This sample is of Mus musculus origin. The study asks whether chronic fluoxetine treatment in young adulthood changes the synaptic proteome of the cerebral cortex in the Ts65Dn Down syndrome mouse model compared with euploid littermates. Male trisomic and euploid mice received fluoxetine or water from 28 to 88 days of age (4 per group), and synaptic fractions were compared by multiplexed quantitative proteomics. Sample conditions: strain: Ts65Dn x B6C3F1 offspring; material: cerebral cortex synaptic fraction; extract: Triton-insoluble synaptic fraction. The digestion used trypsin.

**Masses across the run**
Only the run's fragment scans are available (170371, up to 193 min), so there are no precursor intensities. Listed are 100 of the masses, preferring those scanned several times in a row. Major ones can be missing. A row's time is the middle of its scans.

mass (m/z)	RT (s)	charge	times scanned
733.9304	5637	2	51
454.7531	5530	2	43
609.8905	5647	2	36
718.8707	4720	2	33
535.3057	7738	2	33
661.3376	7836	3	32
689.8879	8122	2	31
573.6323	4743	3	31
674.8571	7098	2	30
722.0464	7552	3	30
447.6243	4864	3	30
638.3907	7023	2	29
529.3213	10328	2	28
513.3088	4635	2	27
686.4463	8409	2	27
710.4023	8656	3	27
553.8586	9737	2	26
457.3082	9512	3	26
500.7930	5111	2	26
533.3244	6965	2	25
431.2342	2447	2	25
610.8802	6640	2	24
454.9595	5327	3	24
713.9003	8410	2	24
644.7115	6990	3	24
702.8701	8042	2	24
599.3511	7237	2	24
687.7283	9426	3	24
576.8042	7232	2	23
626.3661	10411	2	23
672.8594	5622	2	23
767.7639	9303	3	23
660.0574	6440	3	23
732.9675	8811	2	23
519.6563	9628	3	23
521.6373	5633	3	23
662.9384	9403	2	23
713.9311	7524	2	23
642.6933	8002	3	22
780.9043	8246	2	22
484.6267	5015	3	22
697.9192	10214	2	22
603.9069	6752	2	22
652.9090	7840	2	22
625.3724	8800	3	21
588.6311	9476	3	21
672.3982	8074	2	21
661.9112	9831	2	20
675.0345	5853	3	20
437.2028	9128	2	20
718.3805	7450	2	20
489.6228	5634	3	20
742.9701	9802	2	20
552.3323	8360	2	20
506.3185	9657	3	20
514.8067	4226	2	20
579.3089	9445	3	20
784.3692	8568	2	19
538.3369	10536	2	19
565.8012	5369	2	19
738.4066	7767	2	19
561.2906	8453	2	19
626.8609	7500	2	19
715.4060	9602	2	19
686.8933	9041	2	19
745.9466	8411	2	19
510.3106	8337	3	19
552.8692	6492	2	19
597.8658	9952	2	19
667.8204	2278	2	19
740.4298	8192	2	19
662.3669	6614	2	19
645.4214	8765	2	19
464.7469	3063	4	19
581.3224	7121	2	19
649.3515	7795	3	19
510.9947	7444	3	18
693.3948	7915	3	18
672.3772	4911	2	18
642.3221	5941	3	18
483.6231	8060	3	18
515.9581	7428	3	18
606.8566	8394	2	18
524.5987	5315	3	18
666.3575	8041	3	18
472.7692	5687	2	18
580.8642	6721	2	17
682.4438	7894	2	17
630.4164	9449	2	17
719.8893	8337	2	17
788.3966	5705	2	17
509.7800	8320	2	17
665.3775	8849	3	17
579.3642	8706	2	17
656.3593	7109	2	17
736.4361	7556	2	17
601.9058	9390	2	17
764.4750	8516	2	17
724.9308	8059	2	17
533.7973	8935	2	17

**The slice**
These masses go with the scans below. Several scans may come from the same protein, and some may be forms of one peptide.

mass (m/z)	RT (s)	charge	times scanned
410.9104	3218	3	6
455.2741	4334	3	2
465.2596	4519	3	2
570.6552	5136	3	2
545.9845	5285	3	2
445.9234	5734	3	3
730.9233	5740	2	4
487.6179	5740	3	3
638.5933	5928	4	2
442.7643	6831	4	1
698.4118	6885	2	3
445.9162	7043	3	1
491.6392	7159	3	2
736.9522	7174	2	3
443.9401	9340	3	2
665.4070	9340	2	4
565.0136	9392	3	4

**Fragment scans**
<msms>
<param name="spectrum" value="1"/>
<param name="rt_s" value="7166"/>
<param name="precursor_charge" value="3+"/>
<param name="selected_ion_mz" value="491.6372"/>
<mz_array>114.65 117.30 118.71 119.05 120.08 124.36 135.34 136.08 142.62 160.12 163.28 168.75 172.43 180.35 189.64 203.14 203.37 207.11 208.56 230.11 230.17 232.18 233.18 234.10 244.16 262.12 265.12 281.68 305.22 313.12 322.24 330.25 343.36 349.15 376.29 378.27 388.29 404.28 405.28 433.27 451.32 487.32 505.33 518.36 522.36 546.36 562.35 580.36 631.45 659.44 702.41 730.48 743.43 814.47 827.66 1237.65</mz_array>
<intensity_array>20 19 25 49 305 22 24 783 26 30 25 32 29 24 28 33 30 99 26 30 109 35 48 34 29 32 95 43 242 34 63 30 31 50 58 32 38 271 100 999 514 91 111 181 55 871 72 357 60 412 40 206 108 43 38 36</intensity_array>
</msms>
Matches:
1) (tmtpro)-QLLAYEK(tmtpro) (0.99)
Peak identities: imm Y at 136.08, y2-H2O^2 at 281.68, whole tag at 305.22, a1 at 405.28, b1 at 433.27, y1 at 451.32, a2 at 518.36, b2 at 546.36, y2-H2O at 562.35, y2 at 580.36, a3 at 631.45, b3 at 659.44, b4 at 730.48, y3 at 743.43, y4 at 814.47

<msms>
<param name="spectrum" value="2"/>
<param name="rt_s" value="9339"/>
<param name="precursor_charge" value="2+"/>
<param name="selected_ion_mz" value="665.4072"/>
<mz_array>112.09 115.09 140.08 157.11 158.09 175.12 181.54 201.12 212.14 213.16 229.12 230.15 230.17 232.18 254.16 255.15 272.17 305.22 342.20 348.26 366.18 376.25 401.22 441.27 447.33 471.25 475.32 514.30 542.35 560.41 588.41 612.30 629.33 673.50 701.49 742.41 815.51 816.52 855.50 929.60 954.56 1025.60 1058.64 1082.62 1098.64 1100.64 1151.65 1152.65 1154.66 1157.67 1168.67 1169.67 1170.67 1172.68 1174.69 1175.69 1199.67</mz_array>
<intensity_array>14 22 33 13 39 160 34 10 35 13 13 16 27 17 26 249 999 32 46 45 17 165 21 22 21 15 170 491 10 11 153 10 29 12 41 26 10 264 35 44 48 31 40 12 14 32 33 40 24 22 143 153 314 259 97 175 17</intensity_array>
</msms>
Matches:
1) (tmtpro)-AVLLDLEPR (0.99)
Peak identities: imm R-NH3 at 112.09, y1-H2O at 157.11, y1-NH3 at 158.09, y1 at 175.12, int. LD-CO at 201.12, int. VL at 213.16, int. LD at 229.12, y2-H2O at 254.16, y2-NH3 at 255.15, y2 at 272.17, whole tag at 305.22, int. LLD at 342.20, a1 at 348.26, b1 at 376.25, y3 at 401.22, int. VLLD at 441.27, a2 at 447.33, int. LDLE at 471.25, b2 at 475.32, y4 at 514.30, a3 at 560.41, b3 at 588.41, y5-NH3 at 612.30, y5 at 629.33, a4 at 673.50, b4 at 701.49, y6 at 742.41, b5 at 816.52, y7 at 855.50, b6 at 929.60, y8 at 954.56, b7 at 1058.64

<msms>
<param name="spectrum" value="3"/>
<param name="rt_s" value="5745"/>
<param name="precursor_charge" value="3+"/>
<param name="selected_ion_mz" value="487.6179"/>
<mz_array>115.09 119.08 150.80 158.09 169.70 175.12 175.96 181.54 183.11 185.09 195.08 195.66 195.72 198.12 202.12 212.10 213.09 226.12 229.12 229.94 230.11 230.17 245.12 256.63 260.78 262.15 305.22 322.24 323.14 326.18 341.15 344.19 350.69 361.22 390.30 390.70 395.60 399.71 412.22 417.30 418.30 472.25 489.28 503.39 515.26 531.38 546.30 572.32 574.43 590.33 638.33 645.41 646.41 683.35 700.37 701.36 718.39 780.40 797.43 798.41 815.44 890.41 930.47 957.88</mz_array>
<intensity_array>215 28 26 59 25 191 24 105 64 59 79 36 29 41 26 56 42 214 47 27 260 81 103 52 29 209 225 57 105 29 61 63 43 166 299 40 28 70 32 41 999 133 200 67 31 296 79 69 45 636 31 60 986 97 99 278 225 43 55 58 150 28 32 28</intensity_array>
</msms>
Matches:
1) (tmtpro)-LIDPQTQVSR (0.99)
Peak identities: y1-NH3 at 158.09, y1 at 175.12, int. DP-CO at 185.09, int. PQ-CO at 198.12, int. QT-CO at 202.12, int. QT-H2O at 212.10, int. DP at 213.09, int. PQ at 226.12, int. ID at 229.12, int. QT at 230.11, y2-NH3 at 245.12, y2 at 262.15, whole tag at 305.22, int. DPQ at 341.15, y3-NH3 at 344.19, y6-H2O^2 at 350.69, y3 at 361.22, a1 at 390.30, y7-NH3^2 at 399.71, b1 at 418.30, y4-NH3 at 472.25, y4 at 489.28, a2 at 503.39, b2 at 531.38, y5-H2O at 572.32, y5 at 590.33, b3 at 646.41, y6-H2O at 700.37, y6-NH3 at 701.36, y6 at 718.39, y7-H2O at 797.43, y7-NH3 at 798.41, y7 at 815.44, y8 at 930.47

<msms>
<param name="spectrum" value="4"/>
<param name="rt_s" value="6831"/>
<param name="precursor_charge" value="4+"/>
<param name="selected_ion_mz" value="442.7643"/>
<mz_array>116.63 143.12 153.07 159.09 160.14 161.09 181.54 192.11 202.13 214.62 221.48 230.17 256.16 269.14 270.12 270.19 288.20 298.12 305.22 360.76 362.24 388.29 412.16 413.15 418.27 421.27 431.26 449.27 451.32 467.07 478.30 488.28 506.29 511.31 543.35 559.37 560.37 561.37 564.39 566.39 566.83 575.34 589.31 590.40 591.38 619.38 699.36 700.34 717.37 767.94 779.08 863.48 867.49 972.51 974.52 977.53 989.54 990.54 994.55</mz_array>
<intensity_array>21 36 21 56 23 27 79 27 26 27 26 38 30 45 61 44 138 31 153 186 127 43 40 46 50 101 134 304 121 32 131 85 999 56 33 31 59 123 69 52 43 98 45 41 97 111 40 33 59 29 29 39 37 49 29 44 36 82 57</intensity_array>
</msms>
Matches:
1) (tmtpro)-GSGIQWDLRK(tmtpro) (0.99)
Peak identities: imm W at 159.09, int. LR at 270.19, whole tag at 305.22, y3^2 at 360.76, b1 at 362.24, y4^2 at 418.27, a2 at 421.27, b2-H2O at 431.26, b2 at 449.27, y1 at 451.32, a3 at 478.30, b3-H2O at 488.28, b3 at 506.29, y5^2 at 511.31, y6-NH3^2 at 566.83, y6^2 at 575.34, y2-NH3 at 590.40, a4 at 591.38, b4 at 619.38

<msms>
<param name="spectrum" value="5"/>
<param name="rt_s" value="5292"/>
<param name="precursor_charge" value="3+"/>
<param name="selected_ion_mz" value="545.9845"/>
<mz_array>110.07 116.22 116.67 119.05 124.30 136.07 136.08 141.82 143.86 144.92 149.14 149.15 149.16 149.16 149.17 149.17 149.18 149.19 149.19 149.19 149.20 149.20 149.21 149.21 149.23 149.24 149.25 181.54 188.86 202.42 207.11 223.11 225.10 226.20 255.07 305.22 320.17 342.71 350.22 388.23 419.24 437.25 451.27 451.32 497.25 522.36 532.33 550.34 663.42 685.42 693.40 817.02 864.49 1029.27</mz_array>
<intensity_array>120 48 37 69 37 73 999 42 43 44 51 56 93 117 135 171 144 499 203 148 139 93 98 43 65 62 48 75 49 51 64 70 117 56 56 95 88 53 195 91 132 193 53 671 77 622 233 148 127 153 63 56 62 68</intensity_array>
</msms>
Matches:
1) VIHSILNSSYAK(tmtpro) (0.99)
Peak identities: imm H at 110.07, imm Y at 136.08, int. HS at 225.10, whole tag at 305.22, b3 at 350.22, b4-H2O at 419.24, b4 at 437.25, int. IHSI at 451.27, y1 at 451.32, y2 at 522.36, b5-H2O at 532.33, b5 at 550.34, b6 at 663.42, y3 at 685.42, b8 at 864.49

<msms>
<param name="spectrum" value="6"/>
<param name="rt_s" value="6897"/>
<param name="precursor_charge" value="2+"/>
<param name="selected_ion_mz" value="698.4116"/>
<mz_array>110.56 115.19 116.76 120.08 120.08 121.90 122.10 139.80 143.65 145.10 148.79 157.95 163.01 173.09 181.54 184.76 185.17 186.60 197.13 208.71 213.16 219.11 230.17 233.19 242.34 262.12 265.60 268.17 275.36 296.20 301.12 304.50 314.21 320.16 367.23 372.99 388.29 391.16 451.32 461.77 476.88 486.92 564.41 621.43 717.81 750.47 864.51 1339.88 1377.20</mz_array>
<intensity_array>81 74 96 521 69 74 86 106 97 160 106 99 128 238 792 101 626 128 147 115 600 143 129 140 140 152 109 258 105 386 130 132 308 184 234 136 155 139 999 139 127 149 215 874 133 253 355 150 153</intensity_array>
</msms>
Matches:
1) (tmtpro)-M(ox)PPGEIK(tmtpro) (0.45)
Peak identities: y1 at 451.32, y2 at 564.41, y4 at 750.47

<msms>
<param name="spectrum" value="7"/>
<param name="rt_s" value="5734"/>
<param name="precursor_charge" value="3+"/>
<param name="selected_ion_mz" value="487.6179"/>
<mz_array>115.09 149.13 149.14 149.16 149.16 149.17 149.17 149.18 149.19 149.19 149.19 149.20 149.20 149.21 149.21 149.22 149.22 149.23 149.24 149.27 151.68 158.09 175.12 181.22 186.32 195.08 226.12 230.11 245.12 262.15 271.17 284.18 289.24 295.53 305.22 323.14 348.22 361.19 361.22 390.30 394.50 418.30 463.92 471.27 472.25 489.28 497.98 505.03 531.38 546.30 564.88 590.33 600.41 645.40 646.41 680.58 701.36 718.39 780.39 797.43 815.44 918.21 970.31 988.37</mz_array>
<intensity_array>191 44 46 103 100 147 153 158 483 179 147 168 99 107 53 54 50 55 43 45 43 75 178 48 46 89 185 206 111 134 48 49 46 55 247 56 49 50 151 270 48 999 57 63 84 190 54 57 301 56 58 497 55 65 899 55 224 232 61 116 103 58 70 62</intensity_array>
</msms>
The same precursor as scan 3 and at about the same time. Shared peaks include that scan's b3, y1, y2, y3, y4, y5, y6 and y7.
Matches:
1) (tmtpro)-LIDPQTQVSR (0.99)
Peak identities: y1-NH3 at 158.09, y1 at 175.12, int. PQ at 226.12, int. QT at 230.11, y2-NH3 at 245.12, y2 at 262.15, whole tag at 305.22, y3 at 361.22, a1 at 390.30, b1 at 418.30, y4-H2O at 471.27, y4-NH3 at 472.25, y4 at 489.28, b2 at 531.38, y5 at 590.33, b3 at 646.41, y6-NH3 at 701.36, y6 at 718.39, y7-H2O at 797.43, y7 at 815.44

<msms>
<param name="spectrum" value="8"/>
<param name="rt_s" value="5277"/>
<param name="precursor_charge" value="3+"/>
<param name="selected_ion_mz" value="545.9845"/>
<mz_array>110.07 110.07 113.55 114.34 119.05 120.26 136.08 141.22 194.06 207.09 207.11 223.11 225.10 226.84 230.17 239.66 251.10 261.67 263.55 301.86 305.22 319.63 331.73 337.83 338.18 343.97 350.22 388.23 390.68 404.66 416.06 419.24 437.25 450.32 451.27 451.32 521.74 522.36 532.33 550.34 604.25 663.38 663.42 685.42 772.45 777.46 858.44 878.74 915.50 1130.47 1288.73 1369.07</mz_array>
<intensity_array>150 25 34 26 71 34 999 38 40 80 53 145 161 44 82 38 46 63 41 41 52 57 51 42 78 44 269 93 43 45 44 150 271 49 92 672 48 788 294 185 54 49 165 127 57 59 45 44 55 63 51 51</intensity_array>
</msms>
The same precursor as scan 5 and at about the same time. Shared peaks include that scan's b3, b4, b5, b6, y1, y2 and y3.
Matches:
1) VIHSILNSSYAK(tmtpro) (0.99)
Peak identities: imm H at 110.07, imm Y at 136.08, int. HS-H2O at 207.09, int. SY-CO at 223.11, int. HS at 225.10, int. SY at 251.10, whole tag at 305.22, int. IHS at 338.18, b3 at 350.22, b4-H2O at 419.24, b4 at 437.25, int. IHSI at 451.27, y1 at 451.32, y2 at 522.36, b5-H2O at 532.33, b5 at 550.34, b6 at 663.42, y3 at 685.42, y4 at 772.45, b7 at 777.46

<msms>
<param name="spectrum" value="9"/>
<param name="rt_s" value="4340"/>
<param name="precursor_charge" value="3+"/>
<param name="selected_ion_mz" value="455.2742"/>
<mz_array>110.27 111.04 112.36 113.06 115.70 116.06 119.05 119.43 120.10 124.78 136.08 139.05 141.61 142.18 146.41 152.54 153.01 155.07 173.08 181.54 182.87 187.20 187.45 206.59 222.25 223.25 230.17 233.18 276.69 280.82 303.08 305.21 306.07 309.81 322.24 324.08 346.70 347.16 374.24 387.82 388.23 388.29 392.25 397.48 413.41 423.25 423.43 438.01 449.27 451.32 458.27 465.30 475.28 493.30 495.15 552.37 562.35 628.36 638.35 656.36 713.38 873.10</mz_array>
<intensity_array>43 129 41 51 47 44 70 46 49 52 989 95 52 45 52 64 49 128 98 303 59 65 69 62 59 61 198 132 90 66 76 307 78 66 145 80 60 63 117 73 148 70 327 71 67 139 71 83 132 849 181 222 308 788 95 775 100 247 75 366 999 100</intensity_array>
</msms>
Matches:
1) (tmtpro)-STYGVTK(tmtpro) (0.98)
Peak identities: imm Y at 136.08, y2^2 at 276.69, whole tag at 305.21, b1 at 392.25, prec-H2O^3 at 449.27, y1 at 451.32, a2 at 465.30, b2-H2O at 475.28, b2 at 493.30, y2 at 552.37, a3 at 628.36, b3-H2O at 638.35, b3 at 656.36, b4 at 713.38

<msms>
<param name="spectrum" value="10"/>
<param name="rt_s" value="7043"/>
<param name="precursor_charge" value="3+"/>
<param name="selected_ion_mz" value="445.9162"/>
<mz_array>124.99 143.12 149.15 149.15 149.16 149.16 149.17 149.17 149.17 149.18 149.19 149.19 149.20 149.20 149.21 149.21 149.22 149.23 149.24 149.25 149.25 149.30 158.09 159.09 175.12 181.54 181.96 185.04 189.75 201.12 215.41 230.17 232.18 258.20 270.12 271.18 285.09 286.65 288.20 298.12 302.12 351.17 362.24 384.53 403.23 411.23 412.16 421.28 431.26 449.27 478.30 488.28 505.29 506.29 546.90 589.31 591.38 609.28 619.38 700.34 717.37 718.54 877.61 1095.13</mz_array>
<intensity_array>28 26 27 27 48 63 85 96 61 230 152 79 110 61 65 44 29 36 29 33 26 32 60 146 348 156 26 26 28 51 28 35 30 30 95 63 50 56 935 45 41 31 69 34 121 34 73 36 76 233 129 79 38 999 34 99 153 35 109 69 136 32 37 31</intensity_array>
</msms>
Compared with scan 4, the neutral mass is about 432.30 Da lighter. Shared peaks include that scan's b1, b2, b3 and b4.
Matches:
1) (tmtpro)-GSGIQWDLR (0.99)
Peak identities: y1-NH3 at 158.09, imm W at 159.09, y1 at 175.12, y2-NH3 at 271.18, y4-NH3^2 at 286.65, y2 at 288.20, int. WD at 302.12, b1 at 362.24, y3 at 403.23, a2 at 421.28, b2-H2O at 431.26, b2 at 449.27, a3 at 478.30, b3-H2O at 488.28, b3 at 506.29, y4 at 589.31, a4 at 591.38, b4 at 619.38, y5-NH3 at 700.34, y5 at 717.37

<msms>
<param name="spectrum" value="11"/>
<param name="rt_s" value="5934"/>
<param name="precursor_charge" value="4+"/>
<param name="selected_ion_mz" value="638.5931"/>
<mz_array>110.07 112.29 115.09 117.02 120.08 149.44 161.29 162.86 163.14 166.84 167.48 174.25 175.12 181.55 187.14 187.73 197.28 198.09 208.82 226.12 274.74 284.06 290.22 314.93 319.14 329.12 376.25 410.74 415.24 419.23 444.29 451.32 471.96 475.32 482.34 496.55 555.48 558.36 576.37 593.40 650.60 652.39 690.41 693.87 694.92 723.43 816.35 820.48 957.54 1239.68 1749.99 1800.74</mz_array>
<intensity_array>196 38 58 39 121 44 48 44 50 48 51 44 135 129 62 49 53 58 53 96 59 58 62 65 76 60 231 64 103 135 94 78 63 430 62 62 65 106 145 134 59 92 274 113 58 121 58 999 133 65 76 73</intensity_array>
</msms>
Matches:
1) (tmtpro)-AVTNM(ox)TLNFGPQHPAAHGVLR (0.99)
Peak identities: imm H at 110.07, imm F at 120.08, y1 at 175.12, int. PQ at 226.12, int. NFG at 319.14, b1 at 376.25, y8^2 at 410.74, y4 at 444.29, b2 at 475.32, b3-H2O at 558.36, b3 at 576.37, y6 at 652.39, b4 at 690.41, y13^2 at 693.87, y7 at 723.43, y8 at 820.48, y9 at 957.54, y12 at 1239.68

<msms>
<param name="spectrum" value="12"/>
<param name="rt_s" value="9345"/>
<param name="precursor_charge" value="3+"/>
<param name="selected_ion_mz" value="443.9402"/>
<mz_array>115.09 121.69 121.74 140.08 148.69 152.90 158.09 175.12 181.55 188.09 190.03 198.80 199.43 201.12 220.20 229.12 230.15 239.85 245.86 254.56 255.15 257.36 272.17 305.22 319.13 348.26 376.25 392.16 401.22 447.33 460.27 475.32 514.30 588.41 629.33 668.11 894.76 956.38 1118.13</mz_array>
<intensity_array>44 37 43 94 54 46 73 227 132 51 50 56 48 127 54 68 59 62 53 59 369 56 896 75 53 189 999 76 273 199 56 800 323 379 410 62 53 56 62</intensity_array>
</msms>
The same neutral mass as scan 2, in a different charge state and at about the same time. The peaks in common include that scan's b1, b2, b3, y1, y2, y3, y4 and y5.
Matches:
1) (tmtpro)-AVLLDLEPR (0.99)
Peak identities: y1-NH3 at 158.09, y1 at 175.12, int. LD-CO at 201.12, int. LD at 229.12, y2-NH3 at 255.15, y2 at 272.17, whole tag at 305.22, a1 at 348.26, b1 at 376.25, y3 at 401.22, a2 at 447.33, b2 at 475.32, y4 at 514.30, b3 at 588.41, y5 at 629.33

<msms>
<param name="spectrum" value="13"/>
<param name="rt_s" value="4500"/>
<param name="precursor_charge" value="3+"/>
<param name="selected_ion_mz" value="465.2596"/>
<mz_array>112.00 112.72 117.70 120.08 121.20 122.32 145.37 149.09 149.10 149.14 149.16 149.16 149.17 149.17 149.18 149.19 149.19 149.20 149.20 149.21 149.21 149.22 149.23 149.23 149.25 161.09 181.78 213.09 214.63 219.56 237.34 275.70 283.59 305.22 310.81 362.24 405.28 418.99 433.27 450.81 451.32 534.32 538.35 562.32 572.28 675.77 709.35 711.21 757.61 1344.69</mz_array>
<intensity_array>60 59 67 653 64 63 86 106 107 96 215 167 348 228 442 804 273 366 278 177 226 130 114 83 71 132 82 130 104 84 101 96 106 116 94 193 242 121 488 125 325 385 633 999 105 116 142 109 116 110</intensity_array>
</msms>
Matches:
1) (tmtpro)-GAEM(ox)FSK(tmtpro) (0.99)
Peak identities: imm F at 120.08, whole tag at 305.22, b1 at 362.24, a2 at 405.28, b2 at 433.27, y1 at 451.32, a3 at 534.32, y2 at 538.35, b3 at 562.32, b4 at 709.35

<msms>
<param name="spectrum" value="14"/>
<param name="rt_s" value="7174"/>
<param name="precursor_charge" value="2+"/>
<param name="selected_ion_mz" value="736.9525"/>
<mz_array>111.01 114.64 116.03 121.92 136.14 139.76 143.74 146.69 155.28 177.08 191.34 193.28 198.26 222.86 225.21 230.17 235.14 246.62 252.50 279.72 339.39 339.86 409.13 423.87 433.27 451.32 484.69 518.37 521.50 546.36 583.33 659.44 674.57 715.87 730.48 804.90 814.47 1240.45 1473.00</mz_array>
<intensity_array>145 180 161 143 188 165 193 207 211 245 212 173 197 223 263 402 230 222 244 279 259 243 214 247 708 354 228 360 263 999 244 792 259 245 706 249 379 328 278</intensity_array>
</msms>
Same neutral mass as scan 1, in a different charge state and at about the same time. Recurring here: scan 1's b1, b2, b3, b4, y1 and y4.
Matches:
1) (tmtpro)-QLLAYEK(tmtpro) (0.95)
Peak identities: b1 at 433.27, y1 at 451.32, a2 at 518.37, b2 at 546.36, b3 at 659.44, b4 at 730.48, y4 at 814.47

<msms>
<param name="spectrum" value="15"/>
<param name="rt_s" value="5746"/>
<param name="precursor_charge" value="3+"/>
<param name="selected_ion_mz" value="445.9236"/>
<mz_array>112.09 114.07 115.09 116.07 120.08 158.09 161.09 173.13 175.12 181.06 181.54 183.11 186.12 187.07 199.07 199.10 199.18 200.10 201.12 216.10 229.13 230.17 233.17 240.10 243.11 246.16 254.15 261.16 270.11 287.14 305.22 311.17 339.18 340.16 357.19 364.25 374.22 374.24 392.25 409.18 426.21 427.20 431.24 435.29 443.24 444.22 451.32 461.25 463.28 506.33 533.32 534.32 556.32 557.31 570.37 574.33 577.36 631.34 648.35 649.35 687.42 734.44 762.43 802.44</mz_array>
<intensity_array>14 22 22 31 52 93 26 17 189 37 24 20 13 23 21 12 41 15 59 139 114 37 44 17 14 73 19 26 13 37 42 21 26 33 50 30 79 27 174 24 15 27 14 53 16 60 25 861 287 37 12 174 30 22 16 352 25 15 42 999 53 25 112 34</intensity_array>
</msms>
Matches:
1) (tmtpro)-SAADLISQAR (0.99)
Peak identities: imm R-NH3 at 112.09, y1-NH3 at 158.09, int. IS-CO at 173.13, y1 at 175.12, int. IS-H2O at 183.11, int. AD at 187.07, int. QA at 200.10, int. IS at 201.12, int. SQ at 216.10, y2-NH3 at 229.13, y2 at 246.16, int. SQA at 287.14, whole tag at 305.22, y3-NH3 at 357.19, a1 at 364.25, y3 at 374.22, b1 at 392.25, a2 at 435.29, y4-H2O at 443.24, y4-NH3 at 444.22, y4 at 461.25, b2 at 463.28, a3 at 506.33, b3 at 534.32, y5-H2O at 556.32, y5-NH3 at 557.31, y5 at 574.33, b4-H2O at 631.34, b4 at 649.35, y6 at 687.42, a5 at 734.44, b5 at 762.43, y7 at 802.44

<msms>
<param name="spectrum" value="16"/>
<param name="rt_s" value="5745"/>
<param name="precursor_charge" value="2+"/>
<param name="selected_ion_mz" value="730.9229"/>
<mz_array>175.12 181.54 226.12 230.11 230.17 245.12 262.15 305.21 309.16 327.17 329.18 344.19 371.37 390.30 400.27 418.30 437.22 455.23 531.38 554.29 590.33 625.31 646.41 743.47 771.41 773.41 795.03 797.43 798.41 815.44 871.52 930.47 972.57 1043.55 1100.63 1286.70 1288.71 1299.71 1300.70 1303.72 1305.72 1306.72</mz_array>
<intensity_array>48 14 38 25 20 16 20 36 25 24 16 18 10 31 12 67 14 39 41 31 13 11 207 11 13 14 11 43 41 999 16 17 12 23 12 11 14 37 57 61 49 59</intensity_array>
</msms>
Same neutral mass as scan 3, in a different charge state and at about the same time. The peaks in common include scan 3's b1, b2, b3, y1, y2, y5, y7 and y8.
Matches:
1) (tmtpro)-LIDPQTQVSR (0.99)
Peak identities: y1 at 175.12, int. PQ at 226.12, int. QT at 230.11, y2-NH3 at 245.12, y2 at 262.15, whole tag at 305.21, int. PQT-H2O at 309.16, int. PQT at 327.17, int. TQV at 329.18, y3-NH3 at 344.19, a1 at 390.30, b1 at 418.30, int. PQTQ at 455.23, b2 at 531.38, int. PQTQV at 554.29, y5 at 590.33, b3 at 646.41, b4 at 743.47, y7-H2O at 797.43, y7-NH3 at 798.41, y7 at 815.44, b5 at 871.52, y8 at 930.47, b6 at 972.57, y9 at 1043.55, b7 at 1100.63

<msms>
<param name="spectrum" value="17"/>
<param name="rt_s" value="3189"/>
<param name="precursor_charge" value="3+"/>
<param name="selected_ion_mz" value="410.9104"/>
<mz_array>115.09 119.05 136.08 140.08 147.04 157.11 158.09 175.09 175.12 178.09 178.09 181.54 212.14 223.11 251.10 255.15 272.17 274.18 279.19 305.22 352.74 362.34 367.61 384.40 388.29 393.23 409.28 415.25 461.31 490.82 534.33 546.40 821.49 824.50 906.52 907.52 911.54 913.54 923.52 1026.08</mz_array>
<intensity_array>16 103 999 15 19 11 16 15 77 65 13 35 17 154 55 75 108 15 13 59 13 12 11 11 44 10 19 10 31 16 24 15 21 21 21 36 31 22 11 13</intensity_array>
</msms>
Matches: unknown

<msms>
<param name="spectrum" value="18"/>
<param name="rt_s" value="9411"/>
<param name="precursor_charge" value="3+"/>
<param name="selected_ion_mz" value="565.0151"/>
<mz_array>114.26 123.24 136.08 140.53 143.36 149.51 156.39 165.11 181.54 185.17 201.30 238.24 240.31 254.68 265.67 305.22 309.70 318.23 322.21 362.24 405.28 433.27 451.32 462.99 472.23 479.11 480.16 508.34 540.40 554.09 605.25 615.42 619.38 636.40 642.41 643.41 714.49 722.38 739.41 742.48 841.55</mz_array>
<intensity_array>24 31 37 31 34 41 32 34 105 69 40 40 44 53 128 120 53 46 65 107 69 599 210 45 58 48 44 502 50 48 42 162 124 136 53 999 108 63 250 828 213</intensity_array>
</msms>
Matches:
1) (tmtpro)-GAPLVVICQGK(tmtpro) (0.99)
Peak identities: y2^2 at 254.68, whole tag at 305.22, b1 at 362.24, a2 at 405.28, b2 at 433.27, y1 at 451.32, y2 at 508.34, a4 at 615.42, y3-NH3 at 619.38, y3 at 636.40, b4 at 643.41, a5 at 714.49, y4-NH3 at 722.38, y4 at 739.41, b5 at 742.48, b6 at 841.55

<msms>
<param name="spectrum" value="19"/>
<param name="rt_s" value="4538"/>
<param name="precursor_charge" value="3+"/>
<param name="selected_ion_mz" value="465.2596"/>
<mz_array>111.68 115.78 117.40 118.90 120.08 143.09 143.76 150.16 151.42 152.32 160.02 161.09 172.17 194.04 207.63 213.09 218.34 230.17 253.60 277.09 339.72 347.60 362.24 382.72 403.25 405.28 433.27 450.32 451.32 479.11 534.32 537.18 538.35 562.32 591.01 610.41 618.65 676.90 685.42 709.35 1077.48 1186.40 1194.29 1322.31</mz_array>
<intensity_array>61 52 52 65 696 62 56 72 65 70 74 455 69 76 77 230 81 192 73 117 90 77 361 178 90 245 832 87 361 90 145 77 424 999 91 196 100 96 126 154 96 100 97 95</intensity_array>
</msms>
The same precursor as scan 13. Recurring here: that scan's b1, b2, b3, b4, y1 and y2.
Matches:
1) (tmtpro)-GAEM(ox)FSK(tmtpro) (0.99)
Peak identities: imm F at 120.08, int. EM(ox) at 277.09, b1 at 362.24, a2 at 405.28, b2 at 433.27, y1 at 451.32, a3 at 534.32, y2 at 538.35, b3 at 562.32, y3 at 685.42, b4 at 709.35

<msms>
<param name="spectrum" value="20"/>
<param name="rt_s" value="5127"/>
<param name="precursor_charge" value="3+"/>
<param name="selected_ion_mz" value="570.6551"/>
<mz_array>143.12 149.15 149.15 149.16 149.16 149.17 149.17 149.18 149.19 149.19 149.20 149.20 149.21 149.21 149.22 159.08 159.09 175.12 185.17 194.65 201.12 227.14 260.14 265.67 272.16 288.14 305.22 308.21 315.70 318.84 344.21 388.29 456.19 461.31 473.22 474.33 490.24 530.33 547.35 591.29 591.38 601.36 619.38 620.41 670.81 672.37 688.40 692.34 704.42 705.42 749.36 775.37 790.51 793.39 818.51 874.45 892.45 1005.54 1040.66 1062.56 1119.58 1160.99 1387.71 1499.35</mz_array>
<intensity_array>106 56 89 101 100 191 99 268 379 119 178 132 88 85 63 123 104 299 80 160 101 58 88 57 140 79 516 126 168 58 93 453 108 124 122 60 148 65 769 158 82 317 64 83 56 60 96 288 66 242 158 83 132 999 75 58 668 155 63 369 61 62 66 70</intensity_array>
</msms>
Matches:
1) NK(tmtpro)TGLVTTTWER (0.99)
Peak identities: int. TG at 159.08, imm W at 159.09, y1 at 175.12, int. VT at 201.12, int. TW-CO at 260.14, b2-NH3^2 at 265.67, int. TGL at 272.16, int. TW at 288.14, whole tag at 305.22, b3-H2O^2 at 315.70, b4-H2O^2 at 344.21, y3-NH3 at 473.22, y3 at 490.24, b2-NH3 at 530.33, b2 at 547.35, y4 at 591.29, int. K(tmtpro)TG at 591.38, a3 at 620.41, b4-NH3 at 688.40, y5 at 692.34, b4 at 705.42, y6-H2O at 775.37, a5 at 790.51, y6 at 793.39, b5 at 818.51, y7-H2O at 874.45, y7 at 892.45, y8 at 1005.54, y9 at 1062.56

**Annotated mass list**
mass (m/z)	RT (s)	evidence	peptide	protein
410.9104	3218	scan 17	unknown	-
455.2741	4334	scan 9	(tmtpro)-STYGVTK(tmtpro)	Hnrnpul2
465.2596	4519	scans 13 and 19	(tmtpro)-GAEM(ox)FSK(tmtpro)	Appl2
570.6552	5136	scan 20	NK(tmtpro)TGLVTTTWER	Appl2
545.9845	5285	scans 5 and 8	VIHSILNSSYAK(tmtpro)	Tubg1 (or a close relative)
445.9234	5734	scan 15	(tmtpro)-SAADLISQAR	Dpysl3
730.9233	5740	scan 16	(tmtpro)-LIDPQTQVSR	Appl2
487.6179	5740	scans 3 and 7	(tmtpro)-LIDPQTQVSR	Appl2
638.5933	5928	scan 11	(tmtpro)-AVTNM(ox)TLNFGPQHPAAHGVLR	Ndufs2
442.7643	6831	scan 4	(tmtpro)-GSGIQWDLRK(tmtpro)	Ndufs2
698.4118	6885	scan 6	(tmtpro)-M(ox)PPGEIK(tmtpro) (only a guess)	Ndufs2, if the peptide is right
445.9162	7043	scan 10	(tmtpro)-GSGIQWDLR	Ndufs2
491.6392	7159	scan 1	(tmtpro)-QLLAYEK(tmtpro)	Appl2
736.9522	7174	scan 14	(tmtpro)-QLLAYEK(tmtpro)	Appl2
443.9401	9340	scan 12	(tmtpro)-AVLLDLEPR	Tubg1 (or a close relative)
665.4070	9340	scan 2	(tmtpro)-AVLLDLEPR	Tubg1 (or a close relative)
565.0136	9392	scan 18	(tmtpro)-GAPLVVICQGK(tmtpro)	Dpysl3

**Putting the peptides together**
- Scans 1, 3, 7, 13, 14, 16, 19 and 20: 4 peptides of DCC-interacting protein 13-beta (Appl2, Q8K3G9). These scans cover residues 64-70, 214-220, 288-299 and 544-553 of its 662 residues.
- Scans 2, 5, 8 and 12: 2 peptides of Tubulin gamma-1 chain (Tubg1, P83887). These scans cover residues 64-84 of its 451 residues. Each could also come from a close relative.
- Scans 4, 10 and 11: 3 peptides of NADH dehydrogenase [ubiquinone] iron-sulfur protein 2, mitochondrial (Ndufs2, Q91WD5). These scans cover residues 76-96 and 295-304 of its 463 residues. Scan 6 may belong here too.
- Scans 15 and 18: 2 peptides of Dihydropyrimidinase-related protein 3 (Dpysl3, Q62188). These scans cover residues 259-268 and 441-451 of its 570 residues.